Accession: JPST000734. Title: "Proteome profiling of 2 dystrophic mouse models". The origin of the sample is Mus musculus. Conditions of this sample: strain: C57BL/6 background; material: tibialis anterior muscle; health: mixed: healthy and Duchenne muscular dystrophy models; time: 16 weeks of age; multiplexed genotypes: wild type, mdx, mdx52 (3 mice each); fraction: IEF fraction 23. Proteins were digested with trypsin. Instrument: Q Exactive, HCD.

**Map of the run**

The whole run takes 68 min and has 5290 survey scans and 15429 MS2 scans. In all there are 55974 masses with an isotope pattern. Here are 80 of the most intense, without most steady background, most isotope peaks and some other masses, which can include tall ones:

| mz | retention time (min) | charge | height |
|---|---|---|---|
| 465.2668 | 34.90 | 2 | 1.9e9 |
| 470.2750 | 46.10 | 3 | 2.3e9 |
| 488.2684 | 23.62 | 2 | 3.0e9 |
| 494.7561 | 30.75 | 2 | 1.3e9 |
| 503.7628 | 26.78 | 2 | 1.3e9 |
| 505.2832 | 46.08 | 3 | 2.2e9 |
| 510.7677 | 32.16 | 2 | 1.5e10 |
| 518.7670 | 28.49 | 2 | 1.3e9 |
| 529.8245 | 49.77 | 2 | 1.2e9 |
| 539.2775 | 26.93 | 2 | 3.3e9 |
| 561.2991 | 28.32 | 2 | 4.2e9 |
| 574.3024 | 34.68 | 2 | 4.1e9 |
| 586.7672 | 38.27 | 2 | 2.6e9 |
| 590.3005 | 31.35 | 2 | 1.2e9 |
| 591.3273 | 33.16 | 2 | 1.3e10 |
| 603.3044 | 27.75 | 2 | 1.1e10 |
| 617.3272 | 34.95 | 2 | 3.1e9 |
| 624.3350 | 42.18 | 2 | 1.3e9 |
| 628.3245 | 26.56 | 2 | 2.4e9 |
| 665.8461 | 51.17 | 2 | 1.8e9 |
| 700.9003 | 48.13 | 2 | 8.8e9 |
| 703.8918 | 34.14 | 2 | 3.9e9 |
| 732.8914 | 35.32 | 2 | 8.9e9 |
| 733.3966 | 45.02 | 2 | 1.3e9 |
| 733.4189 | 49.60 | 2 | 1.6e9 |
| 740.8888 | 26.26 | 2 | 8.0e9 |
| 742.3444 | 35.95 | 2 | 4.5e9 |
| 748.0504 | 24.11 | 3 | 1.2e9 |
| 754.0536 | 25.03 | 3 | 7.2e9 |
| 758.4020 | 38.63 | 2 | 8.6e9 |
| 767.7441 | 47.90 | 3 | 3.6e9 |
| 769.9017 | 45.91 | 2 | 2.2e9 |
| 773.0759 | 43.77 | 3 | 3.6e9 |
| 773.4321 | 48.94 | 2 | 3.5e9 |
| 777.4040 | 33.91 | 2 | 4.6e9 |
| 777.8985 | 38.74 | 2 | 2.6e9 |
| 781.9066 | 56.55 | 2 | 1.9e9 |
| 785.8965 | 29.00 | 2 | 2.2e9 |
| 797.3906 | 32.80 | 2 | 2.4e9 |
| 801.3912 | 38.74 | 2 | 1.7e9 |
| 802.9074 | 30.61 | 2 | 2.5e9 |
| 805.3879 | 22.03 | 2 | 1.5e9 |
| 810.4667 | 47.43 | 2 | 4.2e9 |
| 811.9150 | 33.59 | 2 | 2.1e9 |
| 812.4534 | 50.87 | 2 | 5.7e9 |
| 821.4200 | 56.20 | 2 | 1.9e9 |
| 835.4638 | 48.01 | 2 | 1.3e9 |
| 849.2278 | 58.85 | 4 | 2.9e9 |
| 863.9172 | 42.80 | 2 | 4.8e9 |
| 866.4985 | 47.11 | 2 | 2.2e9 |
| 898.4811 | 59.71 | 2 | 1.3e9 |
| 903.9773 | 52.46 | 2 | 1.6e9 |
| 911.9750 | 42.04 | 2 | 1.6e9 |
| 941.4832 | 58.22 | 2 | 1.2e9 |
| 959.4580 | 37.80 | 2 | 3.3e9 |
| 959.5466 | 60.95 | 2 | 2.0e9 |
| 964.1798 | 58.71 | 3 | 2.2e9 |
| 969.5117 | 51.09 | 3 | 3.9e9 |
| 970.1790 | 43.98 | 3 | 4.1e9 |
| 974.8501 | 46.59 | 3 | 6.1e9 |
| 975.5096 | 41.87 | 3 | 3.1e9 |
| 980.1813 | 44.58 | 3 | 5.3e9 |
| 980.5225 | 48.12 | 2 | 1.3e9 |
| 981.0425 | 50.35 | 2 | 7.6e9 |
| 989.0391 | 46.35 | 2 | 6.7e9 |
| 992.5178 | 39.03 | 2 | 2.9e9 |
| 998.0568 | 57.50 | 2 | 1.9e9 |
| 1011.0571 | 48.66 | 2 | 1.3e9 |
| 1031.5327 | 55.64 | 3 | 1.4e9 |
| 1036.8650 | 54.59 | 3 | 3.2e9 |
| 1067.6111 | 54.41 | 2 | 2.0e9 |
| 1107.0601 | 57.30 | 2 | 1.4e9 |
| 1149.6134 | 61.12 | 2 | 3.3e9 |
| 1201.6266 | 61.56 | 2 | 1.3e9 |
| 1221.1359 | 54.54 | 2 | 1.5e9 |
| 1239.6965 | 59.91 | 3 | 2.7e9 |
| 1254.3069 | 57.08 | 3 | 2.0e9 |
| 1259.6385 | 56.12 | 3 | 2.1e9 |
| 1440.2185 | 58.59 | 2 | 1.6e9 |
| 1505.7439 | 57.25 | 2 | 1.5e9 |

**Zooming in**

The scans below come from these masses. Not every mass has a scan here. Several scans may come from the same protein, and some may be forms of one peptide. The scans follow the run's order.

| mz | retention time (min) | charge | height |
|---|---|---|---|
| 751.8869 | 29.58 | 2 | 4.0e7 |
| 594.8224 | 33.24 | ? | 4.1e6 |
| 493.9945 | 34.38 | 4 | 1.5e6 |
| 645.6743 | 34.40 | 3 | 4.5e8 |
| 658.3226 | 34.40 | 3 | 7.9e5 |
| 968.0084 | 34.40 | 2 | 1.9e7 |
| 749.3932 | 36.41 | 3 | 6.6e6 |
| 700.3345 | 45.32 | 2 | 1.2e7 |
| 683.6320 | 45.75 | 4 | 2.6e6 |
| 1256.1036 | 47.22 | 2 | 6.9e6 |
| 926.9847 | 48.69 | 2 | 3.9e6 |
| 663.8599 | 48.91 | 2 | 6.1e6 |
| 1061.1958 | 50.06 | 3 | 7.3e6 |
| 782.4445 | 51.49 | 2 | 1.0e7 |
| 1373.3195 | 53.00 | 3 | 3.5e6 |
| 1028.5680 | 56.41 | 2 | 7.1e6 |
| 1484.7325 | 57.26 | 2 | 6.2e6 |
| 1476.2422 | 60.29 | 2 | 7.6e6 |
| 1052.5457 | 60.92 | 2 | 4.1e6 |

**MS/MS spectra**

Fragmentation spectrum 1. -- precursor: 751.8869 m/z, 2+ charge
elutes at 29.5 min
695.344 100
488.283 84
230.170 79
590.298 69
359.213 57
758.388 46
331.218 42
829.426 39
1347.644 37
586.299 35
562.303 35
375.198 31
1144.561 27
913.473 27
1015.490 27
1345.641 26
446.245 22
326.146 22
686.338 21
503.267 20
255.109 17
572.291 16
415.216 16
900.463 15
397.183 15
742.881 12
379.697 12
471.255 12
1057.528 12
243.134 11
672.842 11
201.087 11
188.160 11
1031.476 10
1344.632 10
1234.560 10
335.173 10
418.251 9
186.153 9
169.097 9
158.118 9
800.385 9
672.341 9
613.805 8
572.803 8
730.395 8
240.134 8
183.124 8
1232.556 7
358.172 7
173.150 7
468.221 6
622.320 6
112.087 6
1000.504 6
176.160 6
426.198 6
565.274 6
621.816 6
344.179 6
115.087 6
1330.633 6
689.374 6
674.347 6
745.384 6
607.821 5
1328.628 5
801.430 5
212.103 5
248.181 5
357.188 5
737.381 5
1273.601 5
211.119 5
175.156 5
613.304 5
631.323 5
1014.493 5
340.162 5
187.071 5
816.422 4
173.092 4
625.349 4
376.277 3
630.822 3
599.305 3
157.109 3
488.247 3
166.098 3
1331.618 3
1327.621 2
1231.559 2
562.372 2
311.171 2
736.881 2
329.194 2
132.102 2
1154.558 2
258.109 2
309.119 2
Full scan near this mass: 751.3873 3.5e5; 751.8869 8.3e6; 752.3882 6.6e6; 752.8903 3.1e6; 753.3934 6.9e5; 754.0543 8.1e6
Annotated peaks:
132.102,y(1)
488.283,y(4)
674.347,y(6)
745.384,y(7)
816.422,y(8)
913.473,y(9)
1000.504,y(10)
1057.528,y(11)
1144.561,y(12)
359.213,b(1)
446.245,b(2)
503.267,b(3)
590.298,b(4)
758.388,b(6)
829.426,b(7)
900.463,b(8)
1015.490,b(9)
586.299,b(10)++
621.816,b(11)++
686.338,b(12)++
243.134,y(2)-H2O
471.255,y(4)-NH3
572.291,b(4)-H2O
1154.558,b(10)-NH3
613.304,b(11)-NH3++
331.218,a(1)
418.251,a(2)
562.303,a(4)
730.395,a(6)
801.430,a(7)
742.881,precursor-H2O++
169.097,int(PA)
173.092,int(AE-CO)
187.071,int(AD)
201.087,int(AE)
240.134,int(PAA)
258.109,int(AAD)
311.171,int(PAAA)
357.188,int(RAE)
426.198,int(PAAAD)
112.087,imm(R-NH3)
230.170,intact tag
622.320,b(11)++ isotope
Best candidate: [TMT6plex]-ESGSPAAADRAEL
Reliability: 99%
Close rivals: none found
From: Methionine-R-sulfoxide reductase B3, mitochondrial (Msrb3, Q8BU85)

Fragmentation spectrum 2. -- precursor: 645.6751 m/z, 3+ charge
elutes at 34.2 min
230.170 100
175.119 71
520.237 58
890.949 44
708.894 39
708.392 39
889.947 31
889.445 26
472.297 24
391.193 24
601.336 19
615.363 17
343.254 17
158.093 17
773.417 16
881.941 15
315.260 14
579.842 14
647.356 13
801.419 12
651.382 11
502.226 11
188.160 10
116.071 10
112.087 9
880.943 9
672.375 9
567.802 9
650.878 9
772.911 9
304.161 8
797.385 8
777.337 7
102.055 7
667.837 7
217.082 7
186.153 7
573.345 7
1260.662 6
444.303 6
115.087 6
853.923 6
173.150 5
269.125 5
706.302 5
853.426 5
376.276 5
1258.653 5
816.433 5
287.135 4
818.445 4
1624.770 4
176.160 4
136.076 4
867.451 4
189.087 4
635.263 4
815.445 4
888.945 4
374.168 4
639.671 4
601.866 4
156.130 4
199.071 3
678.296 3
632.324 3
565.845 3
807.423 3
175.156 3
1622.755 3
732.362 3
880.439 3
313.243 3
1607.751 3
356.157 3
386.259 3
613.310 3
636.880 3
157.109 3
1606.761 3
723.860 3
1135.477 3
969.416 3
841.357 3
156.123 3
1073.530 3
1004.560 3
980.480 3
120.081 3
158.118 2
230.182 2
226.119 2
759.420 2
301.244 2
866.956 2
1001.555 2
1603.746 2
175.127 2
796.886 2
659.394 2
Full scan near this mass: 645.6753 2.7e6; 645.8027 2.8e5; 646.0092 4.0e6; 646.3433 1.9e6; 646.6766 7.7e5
Annotated peaks:
175.119,y(1)
304.161,y(2)
391.193,y(3)
520.237,y(4)
635.263,y(5)
706.302,y(6)
777.337,y(7)
567.802,y(8)++
632.324,y(9)++
667.837,y(10)++
732.362,y(11)++
796.886,y(12)++
343.254,b(1)
472.297,b(2)
601.336,b(3)
672.375,b(4)
801.419,b(5)
579.842,b(6)++
615.363,b(7)++
650.878,b(8)++
708.392,b(9)++
772.911,b(10)++
816.433,b(11)++
880.943,b(12)++
157.109,y(1)-H2O
158.093,y(1)-NH3
287.135,y(2)-NH3
374.168,y(3)-NH3
502.226,y(4)-H2O
807.423,b(11)-H2O++
315.260,a(1)
444.303,a(2)
573.345,a(3)
639.671,precursor-H2O+++
189.087,int(ES-CO)
199.071,int(ES-H2O)
217.082,int(ES)
102.055,imm(E)
112.087,imm(R-NH3)
230.170,intact tag
651.382,b(8)++ isotope
708.894,b(9)++ isotope
Best candidate: [TMT6plex]-LEEAEK[TMT6plex]AADESER
Reliability: 99%
Close rivals: none found
From: Tropomyosin alpha-1 chain (Tpm1, P58771) (or a close relative)

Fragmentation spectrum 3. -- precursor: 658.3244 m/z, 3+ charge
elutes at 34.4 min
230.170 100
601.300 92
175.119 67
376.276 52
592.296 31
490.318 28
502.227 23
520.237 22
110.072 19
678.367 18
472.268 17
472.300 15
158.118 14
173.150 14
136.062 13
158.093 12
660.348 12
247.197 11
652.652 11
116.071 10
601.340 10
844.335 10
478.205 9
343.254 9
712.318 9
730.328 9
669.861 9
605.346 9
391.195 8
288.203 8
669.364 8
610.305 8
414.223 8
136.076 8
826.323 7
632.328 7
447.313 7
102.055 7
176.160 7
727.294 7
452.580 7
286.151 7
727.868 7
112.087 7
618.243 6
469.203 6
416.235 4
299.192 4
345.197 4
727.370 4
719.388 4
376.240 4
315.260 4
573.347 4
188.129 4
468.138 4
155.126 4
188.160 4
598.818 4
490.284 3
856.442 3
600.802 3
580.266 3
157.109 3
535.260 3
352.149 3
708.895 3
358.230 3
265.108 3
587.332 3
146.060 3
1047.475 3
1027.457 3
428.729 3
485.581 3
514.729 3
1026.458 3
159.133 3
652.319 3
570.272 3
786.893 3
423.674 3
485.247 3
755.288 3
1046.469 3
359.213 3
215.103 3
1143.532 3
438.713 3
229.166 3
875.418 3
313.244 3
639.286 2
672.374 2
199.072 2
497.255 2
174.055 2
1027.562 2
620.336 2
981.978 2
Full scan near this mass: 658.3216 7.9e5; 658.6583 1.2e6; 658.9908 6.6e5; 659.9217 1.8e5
Compared with scan 2, this peptide measures about 37.95 Da heavier. The peaks in common include scan 2's b(1), b(2), b(3), b(4), y(1), y(3) and y(4). Shifted by that mass, divided by the ion's charge: that scan's b(6)++ to 598.818, b(8)++ to 669.861, b(9)++ to 727.370.
Annotated peaks:
175.119,y(1)
391.195,y(3)
520.237,y(4)
343.254,b(1)
472.300,b(2)
601.340,b(3)
672.374,b(4)
598.818,b(6)++
669.861,b(8)++
727.370,b(9)++
157.109,y(1)-H2O
158.093,y(1)-NH3
286.151,y(2)-H2O
502.227,y(4)-H2O
618.243,y(5)-NH3
315.260,a(1)
573.347,a(3)
652.319,precursor-H2O+++
652.652,precursor-NH3+++
102.055,imm(E)
112.087,imm(R-NH3)
230.170,intact tag
727.868,b(9)++ isotope
Best candidate: [TMT6plex]-LEEAEK[TMT6plex]AADESER, carrying a calcium ion in place of two protons (+37.947 Da) at an undetermined site
Reliability: 90%
Close rivals: none found
From: Tropomyosin alpha-1 chain (Tpm1, P58771) (or a close relative)

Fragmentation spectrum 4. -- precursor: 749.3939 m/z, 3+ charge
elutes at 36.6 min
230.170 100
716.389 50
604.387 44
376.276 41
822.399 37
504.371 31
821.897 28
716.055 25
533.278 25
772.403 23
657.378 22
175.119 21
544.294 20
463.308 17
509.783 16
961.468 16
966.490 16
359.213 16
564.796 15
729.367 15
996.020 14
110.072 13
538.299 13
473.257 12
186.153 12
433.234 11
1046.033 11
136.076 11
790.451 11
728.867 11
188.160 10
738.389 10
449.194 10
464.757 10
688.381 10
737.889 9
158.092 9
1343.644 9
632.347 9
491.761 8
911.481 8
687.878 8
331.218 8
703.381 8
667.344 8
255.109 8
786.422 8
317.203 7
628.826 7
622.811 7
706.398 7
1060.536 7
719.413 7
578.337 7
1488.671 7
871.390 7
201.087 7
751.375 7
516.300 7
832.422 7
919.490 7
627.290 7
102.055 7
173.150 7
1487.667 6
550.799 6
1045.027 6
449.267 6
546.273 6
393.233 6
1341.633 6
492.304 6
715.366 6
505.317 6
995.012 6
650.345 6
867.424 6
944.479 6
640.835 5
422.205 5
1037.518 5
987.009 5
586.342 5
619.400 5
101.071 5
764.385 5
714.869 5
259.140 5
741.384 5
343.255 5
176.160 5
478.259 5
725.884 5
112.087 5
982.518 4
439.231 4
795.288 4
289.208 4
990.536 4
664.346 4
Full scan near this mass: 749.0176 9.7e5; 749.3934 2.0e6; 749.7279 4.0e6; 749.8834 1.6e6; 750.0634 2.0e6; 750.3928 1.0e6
Annotated peaks:
376.276,y(1)
604.387,y(2)
719.413,y(3)
790.451,y(4)
919.490,y(5)
990.536,y(6)
737.889,y(10)++
944.479,y(14)++
359.213,b(1)
473.257,b(2)
544.294,b(3)
657.378,b(4)
772.403,b(5)
464.757,b(6)++
564.796,b(8)++
628.826,b(9)++
664.346,b(10)++
728.867,b(11)++
764.385,b(12)++
821.897,b(13)++
550.799,y(7)-H2O++
911.481,b(6)-NH3
982.518,b(7)-NH3
491.761,b(7)-NH3++
331.218,a(1)
516.300,a(3)
101.071,imm(Q)
102.055,imm(E)
112.087,imm(R-NH3)
230.170,intact tag
729.367,b(11)++ isotope
738.389,y(10)++ isotope
822.399,b(13)++ isotope
Best candidate: [TMT6plex]-ENAIDRAEQAEADK[Succinyl]K[TMT6plex]
Reliability: 45%
Close rivals: [TMT6plex]-ENALDRAEQAEADK[Succinyl]K[TMT6plex] 45%
The I/L forms fit the peaks equally well.
From: Tropomyosin alpha-1 chain (Tpm1, P58771) (or a close relative)

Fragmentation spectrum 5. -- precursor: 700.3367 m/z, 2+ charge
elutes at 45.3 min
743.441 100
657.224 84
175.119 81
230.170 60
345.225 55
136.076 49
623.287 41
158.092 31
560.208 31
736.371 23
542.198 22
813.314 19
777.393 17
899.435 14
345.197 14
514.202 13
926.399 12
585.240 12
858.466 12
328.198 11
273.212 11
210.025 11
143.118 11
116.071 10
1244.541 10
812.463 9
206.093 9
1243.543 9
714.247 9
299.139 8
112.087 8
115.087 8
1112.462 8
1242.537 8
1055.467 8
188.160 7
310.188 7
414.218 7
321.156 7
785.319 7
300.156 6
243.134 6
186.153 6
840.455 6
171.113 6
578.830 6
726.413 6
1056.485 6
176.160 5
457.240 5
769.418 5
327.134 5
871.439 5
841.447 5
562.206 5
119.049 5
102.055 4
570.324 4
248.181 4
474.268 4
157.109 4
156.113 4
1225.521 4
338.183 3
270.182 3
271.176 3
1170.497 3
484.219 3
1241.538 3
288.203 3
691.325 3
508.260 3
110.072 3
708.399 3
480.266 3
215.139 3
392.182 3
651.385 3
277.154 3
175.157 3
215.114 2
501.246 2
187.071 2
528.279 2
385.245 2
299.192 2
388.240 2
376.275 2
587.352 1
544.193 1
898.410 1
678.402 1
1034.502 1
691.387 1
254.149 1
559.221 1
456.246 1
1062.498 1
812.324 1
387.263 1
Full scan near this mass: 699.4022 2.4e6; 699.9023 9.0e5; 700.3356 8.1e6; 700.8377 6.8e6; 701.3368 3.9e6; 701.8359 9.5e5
Annotated peaks:
175.119,y(1)
338.183,y(2)
501.246,y(3)
777.393,y(5)
345.197,b(1)
508.260,b(2)
623.287,b(3)
736.371,b(4)
899.435,b(5)
1062.498,b(6)
157.109,y(1)-H2O
158.092,y(1)-NH3
321.156,y(2)-NH3
484.219,y(3)-NH3
480.266,a(2)
871.439,a(5)
1034.502,a(6)
392.182,int(YDL)
112.087,imm(R-NH3)
136.076,imm(Y)
230.170,intact tag
Best candidate: [TMT6plex]-DYDLYYYR
Reliability: 90%
Close rivals: none found
From: Titin (Ttn, A2ASS6)

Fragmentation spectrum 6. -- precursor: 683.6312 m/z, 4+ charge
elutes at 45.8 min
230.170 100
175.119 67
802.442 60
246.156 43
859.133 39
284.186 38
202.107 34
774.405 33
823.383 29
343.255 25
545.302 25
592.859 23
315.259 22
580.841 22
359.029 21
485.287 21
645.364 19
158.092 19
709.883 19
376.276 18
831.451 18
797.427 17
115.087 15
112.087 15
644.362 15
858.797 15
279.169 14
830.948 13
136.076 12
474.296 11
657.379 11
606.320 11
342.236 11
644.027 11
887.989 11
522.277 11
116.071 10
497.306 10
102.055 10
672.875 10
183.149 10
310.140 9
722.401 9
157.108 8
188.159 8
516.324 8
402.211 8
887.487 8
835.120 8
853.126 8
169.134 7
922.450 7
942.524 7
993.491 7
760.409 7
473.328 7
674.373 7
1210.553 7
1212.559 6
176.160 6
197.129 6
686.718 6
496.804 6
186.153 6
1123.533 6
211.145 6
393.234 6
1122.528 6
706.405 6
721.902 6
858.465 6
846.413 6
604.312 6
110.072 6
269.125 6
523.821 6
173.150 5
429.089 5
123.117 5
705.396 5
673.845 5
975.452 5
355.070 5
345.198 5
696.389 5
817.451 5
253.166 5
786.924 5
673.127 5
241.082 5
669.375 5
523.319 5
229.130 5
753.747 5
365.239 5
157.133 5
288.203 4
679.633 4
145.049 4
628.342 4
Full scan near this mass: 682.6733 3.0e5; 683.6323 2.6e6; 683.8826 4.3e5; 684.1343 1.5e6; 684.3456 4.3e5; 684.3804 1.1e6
Annotated peaks:
175.119,y(1)
606.320,y(5)
705.396,y(6)
802.442,y(7)
592.859,y(10)++
657.379,y(11)++
721.902,y(12)++
686.718,y(15)+++
343.255,b(1)
474.296,b(2)
674.373,b(4)
516.324,b(5)++
580.841,b(6)++
645.364,b(7)++
709.883,b(8)++
774.405,b(9)++
830.948,b(10)++
887.487,b(11)++
644.027,b(12)+++
157.108,y(1)-H2O
158.092,y(1)-NH3
315.259,a(1)
102.055,imm(E)
112.087,imm(R-NH3)
230.170,intact tag
644.362,b(12)+++ isotope
722.401,y(12)++ isotope
831.451,b(10)++ isotope
887.989,b(11)++ isotope
Best candidate: [TMT6plex]-IMAEK[TMT6plex]EEEELLRPVTTTQR
Reliability: 99%
Close rivals: none found
From: Titin (Ttn, A2ASS6)

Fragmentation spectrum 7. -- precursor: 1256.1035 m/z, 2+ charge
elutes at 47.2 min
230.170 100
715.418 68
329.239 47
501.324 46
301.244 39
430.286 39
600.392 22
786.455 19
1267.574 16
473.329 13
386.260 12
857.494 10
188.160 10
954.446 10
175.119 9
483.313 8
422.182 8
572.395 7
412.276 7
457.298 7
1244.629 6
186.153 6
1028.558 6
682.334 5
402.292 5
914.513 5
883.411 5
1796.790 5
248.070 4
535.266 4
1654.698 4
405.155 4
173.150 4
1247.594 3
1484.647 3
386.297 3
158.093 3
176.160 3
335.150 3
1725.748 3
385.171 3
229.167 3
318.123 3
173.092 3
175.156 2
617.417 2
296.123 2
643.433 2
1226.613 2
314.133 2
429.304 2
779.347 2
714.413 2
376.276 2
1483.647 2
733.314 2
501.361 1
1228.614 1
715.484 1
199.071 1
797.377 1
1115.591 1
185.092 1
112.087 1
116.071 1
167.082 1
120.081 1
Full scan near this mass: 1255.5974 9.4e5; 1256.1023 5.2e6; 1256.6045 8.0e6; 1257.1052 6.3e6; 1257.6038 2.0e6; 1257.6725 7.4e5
Annotated peaks:
175.119,y(1)
335.150,y(2)
422.182,y(3)
535.266,y(4)
682.334,y(5)
883.411,y(7)
954.446,y(8)
1267.574,y(11)
1483.647,y(13)
1725.748,y(16)
1796.790,y(17)
329.239,b(1)
430.286,b(2)
501.324,b(3)
600.392,b(4)
715.418,b(5)
786.455,b(6)
857.494,b(7)
914.513,b(8)
1028.558,b(9)
1115.591,b(10)
1244.629,b(11)
158.093,y(1)-NH3
318.123,y(2)-NH3
405.155,y(3)-NH3
779.347,y(6)-NH3
412.276,b(2)-H2O
483.313,b(3)-H2O
1226.613,b(11)-H2O
301.244,a(1)
402.292,a(2)
473.329,a(3)
572.395,a(4)
1247.594,precursor-NH3++
167.082,int(PS-H2O)
173.092,int(TA)
185.092,int(PS)
248.070,int(SC[Carbamidomethyl])
296.123,int(SEP-H2O)
314.133,int(SEP)
385.171,int(PSEA)
112.087,imm(R-NH3)
120.081,imm(F)
230.170,intact tag
1484.647,y(13) isotope
Best candidate: [TMT6plex]-VTAVN[Deamidated]AAGNSEPSEASNFISC[Carbamidomethyl]R
Reliability: 99%
Close rivals: none found
From: Titin (Ttn, A2ASS6)

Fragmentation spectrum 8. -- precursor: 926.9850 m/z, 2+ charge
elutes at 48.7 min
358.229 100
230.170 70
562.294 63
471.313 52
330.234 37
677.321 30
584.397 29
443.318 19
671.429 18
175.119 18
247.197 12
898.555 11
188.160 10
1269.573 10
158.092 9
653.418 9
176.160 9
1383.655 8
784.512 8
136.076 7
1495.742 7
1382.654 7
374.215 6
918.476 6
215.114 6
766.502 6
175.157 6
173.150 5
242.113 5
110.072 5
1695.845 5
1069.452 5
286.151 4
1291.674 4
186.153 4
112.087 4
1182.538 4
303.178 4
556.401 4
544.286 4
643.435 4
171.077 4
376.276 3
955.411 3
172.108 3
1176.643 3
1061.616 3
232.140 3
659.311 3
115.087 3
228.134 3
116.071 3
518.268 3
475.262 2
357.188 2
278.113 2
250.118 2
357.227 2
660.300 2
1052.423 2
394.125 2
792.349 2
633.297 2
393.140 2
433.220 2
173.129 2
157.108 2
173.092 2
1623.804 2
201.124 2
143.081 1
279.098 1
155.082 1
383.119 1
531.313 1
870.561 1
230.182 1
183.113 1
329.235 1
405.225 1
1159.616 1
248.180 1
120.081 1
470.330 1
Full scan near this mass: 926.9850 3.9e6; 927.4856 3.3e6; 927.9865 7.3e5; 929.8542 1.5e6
Annotated peaks:
175.119,y(1)
232.140,y(2)
303.178,y(3)
374.215,y(4)
475.262,y(5)
562.294,y(6)
677.321,y(7)
792.349,y(8)
955.411,y(9)
1069.452,y(10)
1182.538,y(11)
1269.573,y(12)
1382.654,y(13)
1495.742,y(14)
358.229,b(1)
471.313,b(2)
584.397,b(3)
671.429,b(4)
784.512,b(5)
898.555,b(6)
1061.616,b(7)
1176.643,b(8)
1291.674,b(9)
157.108,y(1)-H2O
158.092,y(1)-NH3
215.114,y(2)-NH3
286.151,y(3)-NH3
357.188,y(4)-NH3
544.286,y(6)-H2O
659.311,y(7)-H2O
660.300,y(7)-NH3
1052.423,y(10)-NH3
653.418,b(4)-H2O
766.502,b(5)-H2O
1159.616,b(8)-NH3
330.234,a(1)
443.318,a(2)
556.401,a(3)
643.435,a(4)
870.561,a(6)
918.476,precursor-NH3++
115.087,int(AA-CO)
143.081,int(AA)
155.082,int(TA-H2O)
173.092,int(TA)
173.129,int(LS-CO)
183.113,int(LS-H2O)
201.124,int(LS)
228.134,int(LN)
250.118,int(NY-CO)
278.113,int(NY)
279.098,int(YD)
393.140,int(NYD)
394.125,int(YDD)
112.087,imm(R-NH3)
136.076,imm(Y)
230.170,intact tag
1383.655,y(13) isotope
Best candidate: [TMT6plex]-QILSLNYDDSTAAGR
Reliability: 99%
Close rivals: none found
From: WASH complex subunit 5 (Washc5, Q8C2E7)

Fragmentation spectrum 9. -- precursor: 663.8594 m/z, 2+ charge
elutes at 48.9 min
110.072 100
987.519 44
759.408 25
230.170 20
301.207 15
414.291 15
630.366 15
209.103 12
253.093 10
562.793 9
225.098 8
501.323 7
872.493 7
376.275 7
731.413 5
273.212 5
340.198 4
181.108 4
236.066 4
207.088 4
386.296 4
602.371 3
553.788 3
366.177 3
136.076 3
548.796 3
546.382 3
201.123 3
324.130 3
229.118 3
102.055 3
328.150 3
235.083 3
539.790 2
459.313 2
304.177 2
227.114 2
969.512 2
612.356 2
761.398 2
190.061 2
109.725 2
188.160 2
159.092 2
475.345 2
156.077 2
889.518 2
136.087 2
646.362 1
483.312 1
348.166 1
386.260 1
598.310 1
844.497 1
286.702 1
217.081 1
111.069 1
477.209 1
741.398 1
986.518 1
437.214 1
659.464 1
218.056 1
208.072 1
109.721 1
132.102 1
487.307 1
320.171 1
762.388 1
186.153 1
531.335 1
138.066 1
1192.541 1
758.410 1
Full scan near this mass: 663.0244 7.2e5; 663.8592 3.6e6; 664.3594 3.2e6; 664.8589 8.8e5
Annotated peaks:
132.102,y(1)
340.198,y(3)
301.207,b(1)
414.291,b(2)
501.323,b(3)
630.366,b(4)
759.408,b(5)
872.493,b(6)
987.519,b(7)
562.793,b(8)++
598.310,b(9)++
437.214,y(4)-H2O
483.312,b(3)-H2O
612.356,b(4)-H2O
741.398,b(5)-H2O
969.512,b(7)-H2O
553.788,b(8)-H2O++
273.212,a(1)
386.296,a(2)
602.371,a(4)
731.413,a(5)
844.497,a(6)
181.108,int(HA-CO)
201.123,int(IS)
209.103,int(HA)
217.081,int(SE)
225.098,int(DH-CO)
229.118,int(LD)
253.093,int(DH)
324.130,int(DHA)
366.177,int(LDH)
102.055,imm(E)
110.072,imm(H)
230.170,intact tag
Best candidate: [TMT6plex]-AISEELDHAL
Reliability: 99%
Close rivals: none found
From: Tropomyosin alpha-1 chain (Tpm1, P58771)

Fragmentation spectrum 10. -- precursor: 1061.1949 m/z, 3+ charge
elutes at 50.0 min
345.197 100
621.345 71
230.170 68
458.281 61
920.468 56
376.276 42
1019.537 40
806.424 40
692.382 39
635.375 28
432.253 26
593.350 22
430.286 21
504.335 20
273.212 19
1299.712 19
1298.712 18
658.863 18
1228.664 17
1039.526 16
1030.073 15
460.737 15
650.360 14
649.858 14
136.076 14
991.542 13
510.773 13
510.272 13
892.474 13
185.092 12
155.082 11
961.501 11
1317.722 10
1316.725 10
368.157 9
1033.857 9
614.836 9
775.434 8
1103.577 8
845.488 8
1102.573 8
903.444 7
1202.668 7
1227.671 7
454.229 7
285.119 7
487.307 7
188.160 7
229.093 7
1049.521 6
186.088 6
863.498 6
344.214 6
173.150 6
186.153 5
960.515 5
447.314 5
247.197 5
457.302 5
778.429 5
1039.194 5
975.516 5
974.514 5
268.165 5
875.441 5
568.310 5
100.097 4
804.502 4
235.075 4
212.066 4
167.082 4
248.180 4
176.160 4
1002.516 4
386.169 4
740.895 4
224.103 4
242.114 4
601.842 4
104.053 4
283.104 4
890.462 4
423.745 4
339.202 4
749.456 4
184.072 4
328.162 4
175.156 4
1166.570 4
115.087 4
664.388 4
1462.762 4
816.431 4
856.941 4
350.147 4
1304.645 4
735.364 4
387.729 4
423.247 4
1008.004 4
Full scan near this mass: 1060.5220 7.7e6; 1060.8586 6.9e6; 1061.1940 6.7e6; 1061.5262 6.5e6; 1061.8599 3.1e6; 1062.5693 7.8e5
Annotated peaks:
376.276,y(1)
504.335,y(2)
635.375,y(3)
345.197,b(1)
458.281,b(2)
621.345,b(3)
692.382,b(4)
806.424,b(5)
487.307,y(2)-NH3
387.729,y(4)-NH3++
960.515,y(6)-NH3
1227.671,y(9)-NH3
430.286,a(2)
593.350,a(3)
664.388,a(4)
778.429,a(5)
268.165,int(PGI)
339.202,int(PGIA)
454.229,int(PGIAD)
104.053,imm(M)
136.076,imm(Y)
230.170,intact tag
1228.664,y(9)-NH3 isotope
Best candidate: [TMT6plex]-DLYANTVLSC[Carbamidomethyl]GTTM[Oxidation]YPGIADRMQK[TMT6plex] as its M+2 isotope
Reliability: 50%
Close rivals: [TMT6plex]-DLYANTVLSC[Carbamidomethyl]GTTM[Oxidation]YPGIADRMQ[Deamidated]K[TMT6plex] as its M+1 isotope 15%; [TMT6plex]-DLYANTVLSC[Carbamidomethyl]GTTMYP[Oxidation]GIADRMQK[TMT6plex] as its M+2 isotope 10%; another sequence or form 25%
From: a variant or close relative of Actin, alpha skeletal muscle (Acta1, P68134), if the peptide is right

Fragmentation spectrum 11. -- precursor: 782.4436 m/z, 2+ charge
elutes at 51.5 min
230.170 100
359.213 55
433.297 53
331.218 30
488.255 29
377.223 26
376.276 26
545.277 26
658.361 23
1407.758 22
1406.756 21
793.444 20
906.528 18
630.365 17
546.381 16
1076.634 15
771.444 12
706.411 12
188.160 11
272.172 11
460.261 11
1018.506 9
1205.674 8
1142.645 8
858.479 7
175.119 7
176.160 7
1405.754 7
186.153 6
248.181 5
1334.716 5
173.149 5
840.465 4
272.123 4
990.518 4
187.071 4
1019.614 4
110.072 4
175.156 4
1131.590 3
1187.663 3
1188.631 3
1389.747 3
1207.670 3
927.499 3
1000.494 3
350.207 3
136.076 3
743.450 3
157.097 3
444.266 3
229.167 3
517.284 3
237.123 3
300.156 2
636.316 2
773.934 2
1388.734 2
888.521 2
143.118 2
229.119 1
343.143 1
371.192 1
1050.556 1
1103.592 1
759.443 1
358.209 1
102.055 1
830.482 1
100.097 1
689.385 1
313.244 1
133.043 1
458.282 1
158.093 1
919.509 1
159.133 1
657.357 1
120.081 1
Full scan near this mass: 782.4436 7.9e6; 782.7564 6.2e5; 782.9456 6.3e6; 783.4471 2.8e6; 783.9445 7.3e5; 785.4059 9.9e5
Annotated peaks:
376.276,y(1)
433.297,y(2)
546.381,y(3)
706.411,y(4)
793.444,y(5)
906.528,y(6)
1019.614,y(7)
1076.634,y(8)
1205.674,y(9)
359.213,b(1)
488.255,b(2)
545.277,b(3)
658.361,b(4)
771.444,b(5)
858.479,b(6)
1018.506,b(7)
1131.590,b(8)
689.385,y(4)-NH3
888.521,y(6)-H2O
1187.663,y(9)-H2O
840.465,b(6)-H2O
1000.494,b(7)-H2O
331.218,a(1)
460.261,a(2)
517.284,a(3)
630.365,a(4)
743.450,a(5)
830.482,a(6)
990.518,a(7)
1103.592,a(8)
773.934,precursor-NH3++
187.071,int(EG)
300.156,int(EGI)
102.055,imm(E)
133.043,imm(C(cam))
230.170,intact tag
Best candidate: [TMT6plex]-EEGILSC[Carbamidomethyl]IGK[TMT6plex]
Reliability: 99%
Close rivals: none found
From: Titin (Ttn, A2ASS6)

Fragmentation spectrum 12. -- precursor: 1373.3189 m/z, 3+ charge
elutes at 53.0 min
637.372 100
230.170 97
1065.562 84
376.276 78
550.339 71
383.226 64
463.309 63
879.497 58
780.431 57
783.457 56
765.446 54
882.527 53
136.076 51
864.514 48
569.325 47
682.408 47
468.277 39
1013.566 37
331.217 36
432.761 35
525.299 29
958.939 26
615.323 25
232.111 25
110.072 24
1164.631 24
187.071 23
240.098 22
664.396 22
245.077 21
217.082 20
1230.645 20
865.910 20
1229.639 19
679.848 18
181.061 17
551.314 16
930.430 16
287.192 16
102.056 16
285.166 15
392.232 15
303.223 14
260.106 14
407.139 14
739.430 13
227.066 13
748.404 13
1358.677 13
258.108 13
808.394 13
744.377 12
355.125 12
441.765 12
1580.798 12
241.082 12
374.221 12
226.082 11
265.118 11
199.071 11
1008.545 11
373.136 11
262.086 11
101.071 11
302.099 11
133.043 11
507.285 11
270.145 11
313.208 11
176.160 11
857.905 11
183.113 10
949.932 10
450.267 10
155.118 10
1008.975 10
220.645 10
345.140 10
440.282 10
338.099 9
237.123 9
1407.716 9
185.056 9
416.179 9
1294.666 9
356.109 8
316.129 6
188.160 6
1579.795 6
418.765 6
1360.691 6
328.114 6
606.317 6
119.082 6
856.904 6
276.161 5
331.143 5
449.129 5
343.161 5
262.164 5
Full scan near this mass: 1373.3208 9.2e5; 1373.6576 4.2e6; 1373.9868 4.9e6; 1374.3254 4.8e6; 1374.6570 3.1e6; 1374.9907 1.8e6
Annotated peaks:
376.276,y(1)
463.309,y(2)
550.339,y(3)
637.372,y(4)
780.431,y(5)
879.497,y(6)
1008.545,y(7)
1065.562,y(8)
1164.631,y(9)
1407.716,y(11)
1579.795,y(13)
331.217,b(1)
468.277,b(2)
569.325,b(3)
285.166,b(3)++
682.408,b(4)
783.457,b(5)
392.232,b(5)++
882.527,b(6)
441.765,b(6)++
1013.566,b(7)
507.285,b(7)++
1229.639,b(9)
615.323,b(9)++
1358.677,b(10)
679.848,b(10)++
808.394,b(12)++
865.910,b(13)++
930.430,b(14)++
958.939,b(15)++
450.267,b(2)-H2O
551.314,b(3)-H2O
276.161,b(3)-H2O++
664.396,b(4)-H2O
765.446,b(5)-H2O
383.226,b(5)-H2O++
864.514,b(6)-H2O
432.761,b(6)-H2O++
606.317,b(9)-H2O++
856.904,b(13)-H2O++
949.932,b(15)-H2O++
303.223,a(1)
440.282,a(2)
187.071,int(EG)
199.071,int(TD-H2O)
217.082,int(TD)
227.066,int(DE-H2O)
232.111,int(C[Carbamidomethyl]V-CO)
237.123,int(YT-CO)
240.098,int(EQ-H2O)
245.077,int(DE)
258.108,int(EQ)
260.106,int(C[Carbamidomethyl]V)
262.086,int(TC[Carbamidomethyl])
265.118,int(YT)
302.099,int(DEG)
331.143,int(C[Carbamidomethyl]VA)
343.161,int(NEV)
345.140,int(TNE)
355.125,int(DEQ-H2O)
373.136,int(DEQ)
416.179,int(ATNE)
101.071,imm(Q)
102.056,imm(E)
110.072,imm(H)
133.043,imm(C(cam))
136.076,imm(Y)
230.170,intact tag
1230.645,b(9) isotope
Best candidate: [TMT6plex]-THTLTVMTDEQEDEGVYTC[Carbamidomethyl]VATNEVGEVE[Methyl]SSSK[TMT6plex]
Reliability: 90%
Close rivals: none found
From: Titin (Ttn, A2ASS6)

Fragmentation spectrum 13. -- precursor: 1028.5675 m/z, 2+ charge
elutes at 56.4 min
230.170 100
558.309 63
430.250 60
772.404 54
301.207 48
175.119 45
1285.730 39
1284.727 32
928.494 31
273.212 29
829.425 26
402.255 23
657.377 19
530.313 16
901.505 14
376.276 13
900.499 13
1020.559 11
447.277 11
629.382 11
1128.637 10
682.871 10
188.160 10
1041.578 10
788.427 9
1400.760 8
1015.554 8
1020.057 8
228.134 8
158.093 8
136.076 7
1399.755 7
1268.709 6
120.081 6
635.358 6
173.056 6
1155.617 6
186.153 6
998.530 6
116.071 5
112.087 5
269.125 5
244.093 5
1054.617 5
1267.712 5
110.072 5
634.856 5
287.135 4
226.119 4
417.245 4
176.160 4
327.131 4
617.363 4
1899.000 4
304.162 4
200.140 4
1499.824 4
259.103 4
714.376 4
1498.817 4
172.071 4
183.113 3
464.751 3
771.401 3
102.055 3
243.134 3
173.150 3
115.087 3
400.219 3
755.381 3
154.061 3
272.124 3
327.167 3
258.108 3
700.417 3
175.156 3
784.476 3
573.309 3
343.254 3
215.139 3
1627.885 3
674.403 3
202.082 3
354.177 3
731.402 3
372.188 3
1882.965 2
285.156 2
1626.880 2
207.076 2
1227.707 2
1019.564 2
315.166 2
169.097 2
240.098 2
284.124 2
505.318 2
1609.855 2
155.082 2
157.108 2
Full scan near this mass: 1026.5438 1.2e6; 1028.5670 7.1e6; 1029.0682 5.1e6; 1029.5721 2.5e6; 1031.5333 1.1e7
Annotated peaks:
175.119,y(1)
304.162,y(2)
417.245,y(3)
617.363,y(5)
731.402,y(6)
788.427,y(7)
901.505,y(8)
1015.554,y(9)
1128.637,y(10)
1227.707,y(11)
1284.727,y(12)
1399.755,y(13)
1498.817,y(14)
1626.880,y(15)
301.207,b(1)
430.250,b(2)
558.309,b(3)
657.377,b(4)
772.404,b(5)
829.425,b(6)
928.494,b(7)
1041.578,b(8)
1155.617,b(9)
1268.709,b(10)
157.108,y(1)-H2O
158.093,y(1)-NH3
287.135,y(2)-NH3
400.219,y(3)-NH3
714.376,y(6)-NH3
771.401,y(7)-NH3
998.530,y(9)-NH3
1267.712,y(12)-NH3
1609.855,y(15)-NH3
755.381,b(5)-NH3
273.212,a(1)
402.255,a(2)
530.313,a(3)
629.382,a(4)
900.499,a(7)
1019.564,precursor-H2O++
1020.057,precursor-NH3++
172.071,int(GN)
173.056,int(DG)
200.140,int(QV-CO)
202.082,int(NS)
215.139,int(IE-CO)
228.134,int(QV)
240.098,int(EQ-H2O)
243.134,int(IE)
258.108,int(EQ)
259.103,int(GNS)
272.124,int(VDG)
285.156,int(NLG)
315.166,int(NSL)
372.188,int(LGNS)
102.055,imm(E)
112.087,imm(R-NH3)
230.170,intact tag
1020.559,precursor-NH3++ isotope
1285.730,y(12) isotope
1400.760,y(13) isotope
1499.824,y(14) isotope
1627.885,y(15) isotope
Best candidate: [TMT6plex]-AEQVDGVINLGNSLIER
Reliability: 99%
Close rivals: none found
From: Spectrin alpha chain, erythrocytic 1 (Spta1, P08032)

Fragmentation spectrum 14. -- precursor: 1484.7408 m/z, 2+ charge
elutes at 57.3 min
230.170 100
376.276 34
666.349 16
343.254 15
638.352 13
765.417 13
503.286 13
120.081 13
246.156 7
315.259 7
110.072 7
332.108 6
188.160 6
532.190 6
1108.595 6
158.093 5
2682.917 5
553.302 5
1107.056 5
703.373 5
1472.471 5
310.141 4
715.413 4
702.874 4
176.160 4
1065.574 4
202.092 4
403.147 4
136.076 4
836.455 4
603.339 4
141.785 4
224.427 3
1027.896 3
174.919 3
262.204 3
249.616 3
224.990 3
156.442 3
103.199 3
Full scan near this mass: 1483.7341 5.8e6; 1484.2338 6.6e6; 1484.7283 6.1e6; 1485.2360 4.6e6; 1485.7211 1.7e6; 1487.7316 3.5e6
Annotated peaks:
376.276,y(1)
1108.595,y(9)
343.254,b(1)
503.286,b(2)
666.349,b(3)
765.417,b(4)
836.455,b(5)
315.259,a(1)
638.352,a(3)
120.081,imm(F)
136.076,imm(Y)
230.170,intact tag
Best candidate: [TMT6plex]-LC[Carbamidomethyl]YVALGFEQ[Deamidated]EM[Oxidation]ATAASSSSLEK[TMT6plex] as its M+1 isotope
Reliability: 65%
Close rivals: [TMT6plex]-LC[Carbamidomethyl]YVALGFEQEM[Oxidation]ATAASSSSLEK[TMT6plex] as its M+2 isotope 10%; another sequence or form 25%
Either deamidation, or the instrument picked a heavier isotope.
From: a variant or close relative of Actin, alpha skeletal muscle (Acta1, P68134), if the peptide is right

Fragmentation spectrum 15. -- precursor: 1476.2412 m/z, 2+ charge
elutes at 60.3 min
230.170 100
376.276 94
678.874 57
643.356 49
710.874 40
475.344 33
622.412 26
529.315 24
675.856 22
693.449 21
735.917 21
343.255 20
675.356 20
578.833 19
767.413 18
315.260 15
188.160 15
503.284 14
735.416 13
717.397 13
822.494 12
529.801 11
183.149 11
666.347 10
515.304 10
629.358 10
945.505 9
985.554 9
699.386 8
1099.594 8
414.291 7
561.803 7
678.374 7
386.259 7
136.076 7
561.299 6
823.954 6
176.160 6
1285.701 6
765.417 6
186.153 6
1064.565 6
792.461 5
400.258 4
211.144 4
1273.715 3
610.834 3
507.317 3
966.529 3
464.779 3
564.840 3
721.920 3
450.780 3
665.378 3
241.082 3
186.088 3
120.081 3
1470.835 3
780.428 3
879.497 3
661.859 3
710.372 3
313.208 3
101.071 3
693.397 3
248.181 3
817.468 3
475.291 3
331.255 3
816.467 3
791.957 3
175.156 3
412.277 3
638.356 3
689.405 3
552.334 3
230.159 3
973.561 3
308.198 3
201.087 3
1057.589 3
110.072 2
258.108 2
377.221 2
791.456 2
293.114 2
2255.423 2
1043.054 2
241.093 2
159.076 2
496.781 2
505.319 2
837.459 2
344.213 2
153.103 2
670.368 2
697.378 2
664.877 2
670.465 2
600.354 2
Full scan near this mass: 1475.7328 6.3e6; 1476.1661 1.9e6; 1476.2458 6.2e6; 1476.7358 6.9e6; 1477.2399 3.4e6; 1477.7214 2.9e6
Annotated peaks:
376.276,y(1)
505.319,y(2)
792.461,y(5)
879.497,y(6)
966.529,y(7)
343.255,b(1)
503.284,b(2)
666.347,b(3)
765.417,b(4)
315.260,a(1)
475.291,a(2)
638.356,a(3)
120.081,imm(F)
136.076,imm(Y)
230.170,intact tag
Best candidate: [TMT6plex]-LC[Carbamidomethyl]YVALGFEQ[Deamidated]EMATAASSSSLEK[TMT6plex]
Reliability: 50%
Close rivals: [TMT6plex]-LC[Carbamidomethyl]YVALGFEQEMATAASSSSLEK[TMT6plex] as its M+1 isotope 5%; another sequence or form 45%
Either deamidation, or the instrument picked a heavier isotope.
From: a variant or close relative of Actin, alpha skeletal muscle (Acta1, P68134), if the peptide is right

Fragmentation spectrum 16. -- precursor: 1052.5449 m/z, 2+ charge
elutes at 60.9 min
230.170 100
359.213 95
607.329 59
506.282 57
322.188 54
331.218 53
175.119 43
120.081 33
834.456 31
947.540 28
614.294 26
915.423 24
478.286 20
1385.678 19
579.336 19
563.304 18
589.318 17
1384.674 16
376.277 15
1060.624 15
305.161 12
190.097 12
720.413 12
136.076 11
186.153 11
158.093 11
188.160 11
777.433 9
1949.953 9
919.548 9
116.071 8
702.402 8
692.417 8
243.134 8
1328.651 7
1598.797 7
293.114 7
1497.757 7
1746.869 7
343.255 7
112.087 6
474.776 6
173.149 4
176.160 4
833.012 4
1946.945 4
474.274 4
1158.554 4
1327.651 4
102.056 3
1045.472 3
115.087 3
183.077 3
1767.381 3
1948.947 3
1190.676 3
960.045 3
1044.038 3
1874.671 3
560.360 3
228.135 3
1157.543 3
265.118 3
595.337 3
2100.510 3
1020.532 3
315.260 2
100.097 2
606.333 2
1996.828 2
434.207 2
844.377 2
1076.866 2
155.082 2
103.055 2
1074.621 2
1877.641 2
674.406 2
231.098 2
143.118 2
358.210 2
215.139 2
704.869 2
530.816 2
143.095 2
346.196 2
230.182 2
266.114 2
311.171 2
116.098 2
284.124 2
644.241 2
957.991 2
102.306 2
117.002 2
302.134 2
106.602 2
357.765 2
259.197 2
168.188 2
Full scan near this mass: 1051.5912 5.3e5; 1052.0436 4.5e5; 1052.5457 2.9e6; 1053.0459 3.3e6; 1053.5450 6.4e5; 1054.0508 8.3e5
Annotated peaks:
175.119,y(1)
322.188,y(2)
614.294,y(4)
844.377,y(6)
915.423,y(7)
1157.543,y(9)
1327.651,y(11)
1384.674,y(12)
1497.757,y(13)
1598.797,y(14)
359.213,b(1)
506.282,b(2)
607.329,b(3)
720.413,b(4)
777.433,b(5)
834.456,b(6)
947.540,b(7)
1060.624,b(8)
158.093,y(1)-NH3
305.161,y(2)-NH3
434.207,y(3)-NH3
589.318,b(3)-H2O
702.402,b(4)-H2O
331.218,a(1)
478.286,a(2)
579.336,a(3)
692.417,a(4)
919.548,a(7)
1044.038,precursor-NH3++
215.139,int(TI)
228.135,int(IGG)
231.098,int(TE)
243.134,int(LE)
265.118,int(EY-CO)
284.124,int(EAT-H2O)
293.114,int(EY)
302.134,int(EAT)
102.056,imm(E)
112.087,imm(R-NH3)
120.081,imm(F)
136.076,imm(Y)
230.170,intact tag
1158.554,y(9) isotope
1385.678,y(12) isotope
Best candidate: [TMT6plex]-Q[Deamidated]FTIGGLLEATEYEFR
Reliability: 99%
Close rivals: none found
From: Titin (Ttn, A2ASS6)

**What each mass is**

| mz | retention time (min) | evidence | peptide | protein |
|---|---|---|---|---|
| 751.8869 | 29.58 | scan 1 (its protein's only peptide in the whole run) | [TMT6plex]-ESGSPAAADRAEL | Msrb3 (rests on one peptide) |
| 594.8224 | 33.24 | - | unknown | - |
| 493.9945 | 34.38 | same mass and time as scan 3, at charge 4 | [TMT6plex]-LEEAEK[TMT6plex]AADESER with a calcium ion in place of two protons (+37.947 Da) (unlocalised) | Tpm1 (or a close relative) |
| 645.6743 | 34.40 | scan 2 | [TMT6plex]-LEEAEK[TMT6plex]AADESER | Tpm1 (or a close relative) |
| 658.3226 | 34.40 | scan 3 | [TMT6plex]-LEEAEK[TMT6plex]AADESER and a calcium ion in place of two protons (+37.947 Da), position not fixed by the fragments | Tpm1 (or a close relative) |
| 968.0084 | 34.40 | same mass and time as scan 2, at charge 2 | [TMT6plex]-LEEAEK[TMT6plex]AADESER | Tpm1 (or a close relative) |
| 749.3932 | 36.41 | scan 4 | [TMT6plex]-ENAIDRAEQAEADK[Succinyl]K[TMT6plex] (I or L uncertain) | Tpm1 (or a close relative) |
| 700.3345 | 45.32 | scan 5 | [TMT6plex]-DYDLYYYR | Ttn |
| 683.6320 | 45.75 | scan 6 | [TMT6plex]-IMAEK[TMT6plex]EEEELLRPVTTTQR | Ttn |
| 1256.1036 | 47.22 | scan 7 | [TMT6plex]-VTAVN[Deamidated]AAGNSEPSEASNFISC[Carbamidomethyl]R | Ttn |
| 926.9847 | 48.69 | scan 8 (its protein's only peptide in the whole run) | [TMT6plex]-QILSLNYDDSTAAGR | Washc5 (rests on one peptide) |
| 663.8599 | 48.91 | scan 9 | [TMT6plex]-AISEELDHAL | Tpm1 |
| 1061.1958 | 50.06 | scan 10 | [TMT6plex]-DLYANTVLSC[Carbamidomethyl]GTTM[Oxidation]YPGIADRMQK[TMT6plex] as its M+2 isotope (uncertain) | a variant or close relative of Acta1, if the peptide is right |
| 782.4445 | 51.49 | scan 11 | [TMT6plex]-EEGILSC[Carbamidomethyl]IGK[TMT6plex] | Ttn |
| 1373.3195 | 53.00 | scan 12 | [TMT6plex]-THTLTVMTDEQEDEGVYTC[Carbamidomethyl]VATNEVGEVE[Methyl]SSSK[TMT6plex] | Ttn |
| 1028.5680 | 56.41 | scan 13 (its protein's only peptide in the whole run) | [TMT6plex]-AEQVDGVINLGNSLIER | Spta1 (rests on one peptide) |
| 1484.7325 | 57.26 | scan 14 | [TMT6plex]-LC[Carbamidomethyl]YVALGFEQ[Deamidated]EM[Oxidation]ATAASSSSLEK[TMT6plex] as its M+1 isotope (uncertain) | a variant or close relative of Acta1, if the peptide is right |
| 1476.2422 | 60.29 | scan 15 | [TMT6plex]-LC[Carbamidomethyl]YVALGFEQ[Deamidated]EMATAASSSSLEK[TMT6plex] (uncertain) | a variant or close relative of Acta1, if the peptide is right |
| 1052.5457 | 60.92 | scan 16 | [TMT6plex]-Q[Deamidated]FTIGGLLEATEYEFR | Ttn |

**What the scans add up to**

- Scans 2, 3, 4 and 9: 3 peptides of Tropomyosin alpha-1 chain (Tpm1, P58771). These scans cover residues 16-30, 113-125 and 269-278 of its 284 residues. 2 of the peptides could also come from a close relative.
- Scans 5, 6, 7, 11, 12 and 16: 6 peptides of Titin (Ttn, A2ASS6). These scans cover residues 31104-31125, 32278-32293, 32376-32408, 33863-33870, 33985-34003 and 34892-34901 of its 35213 residues.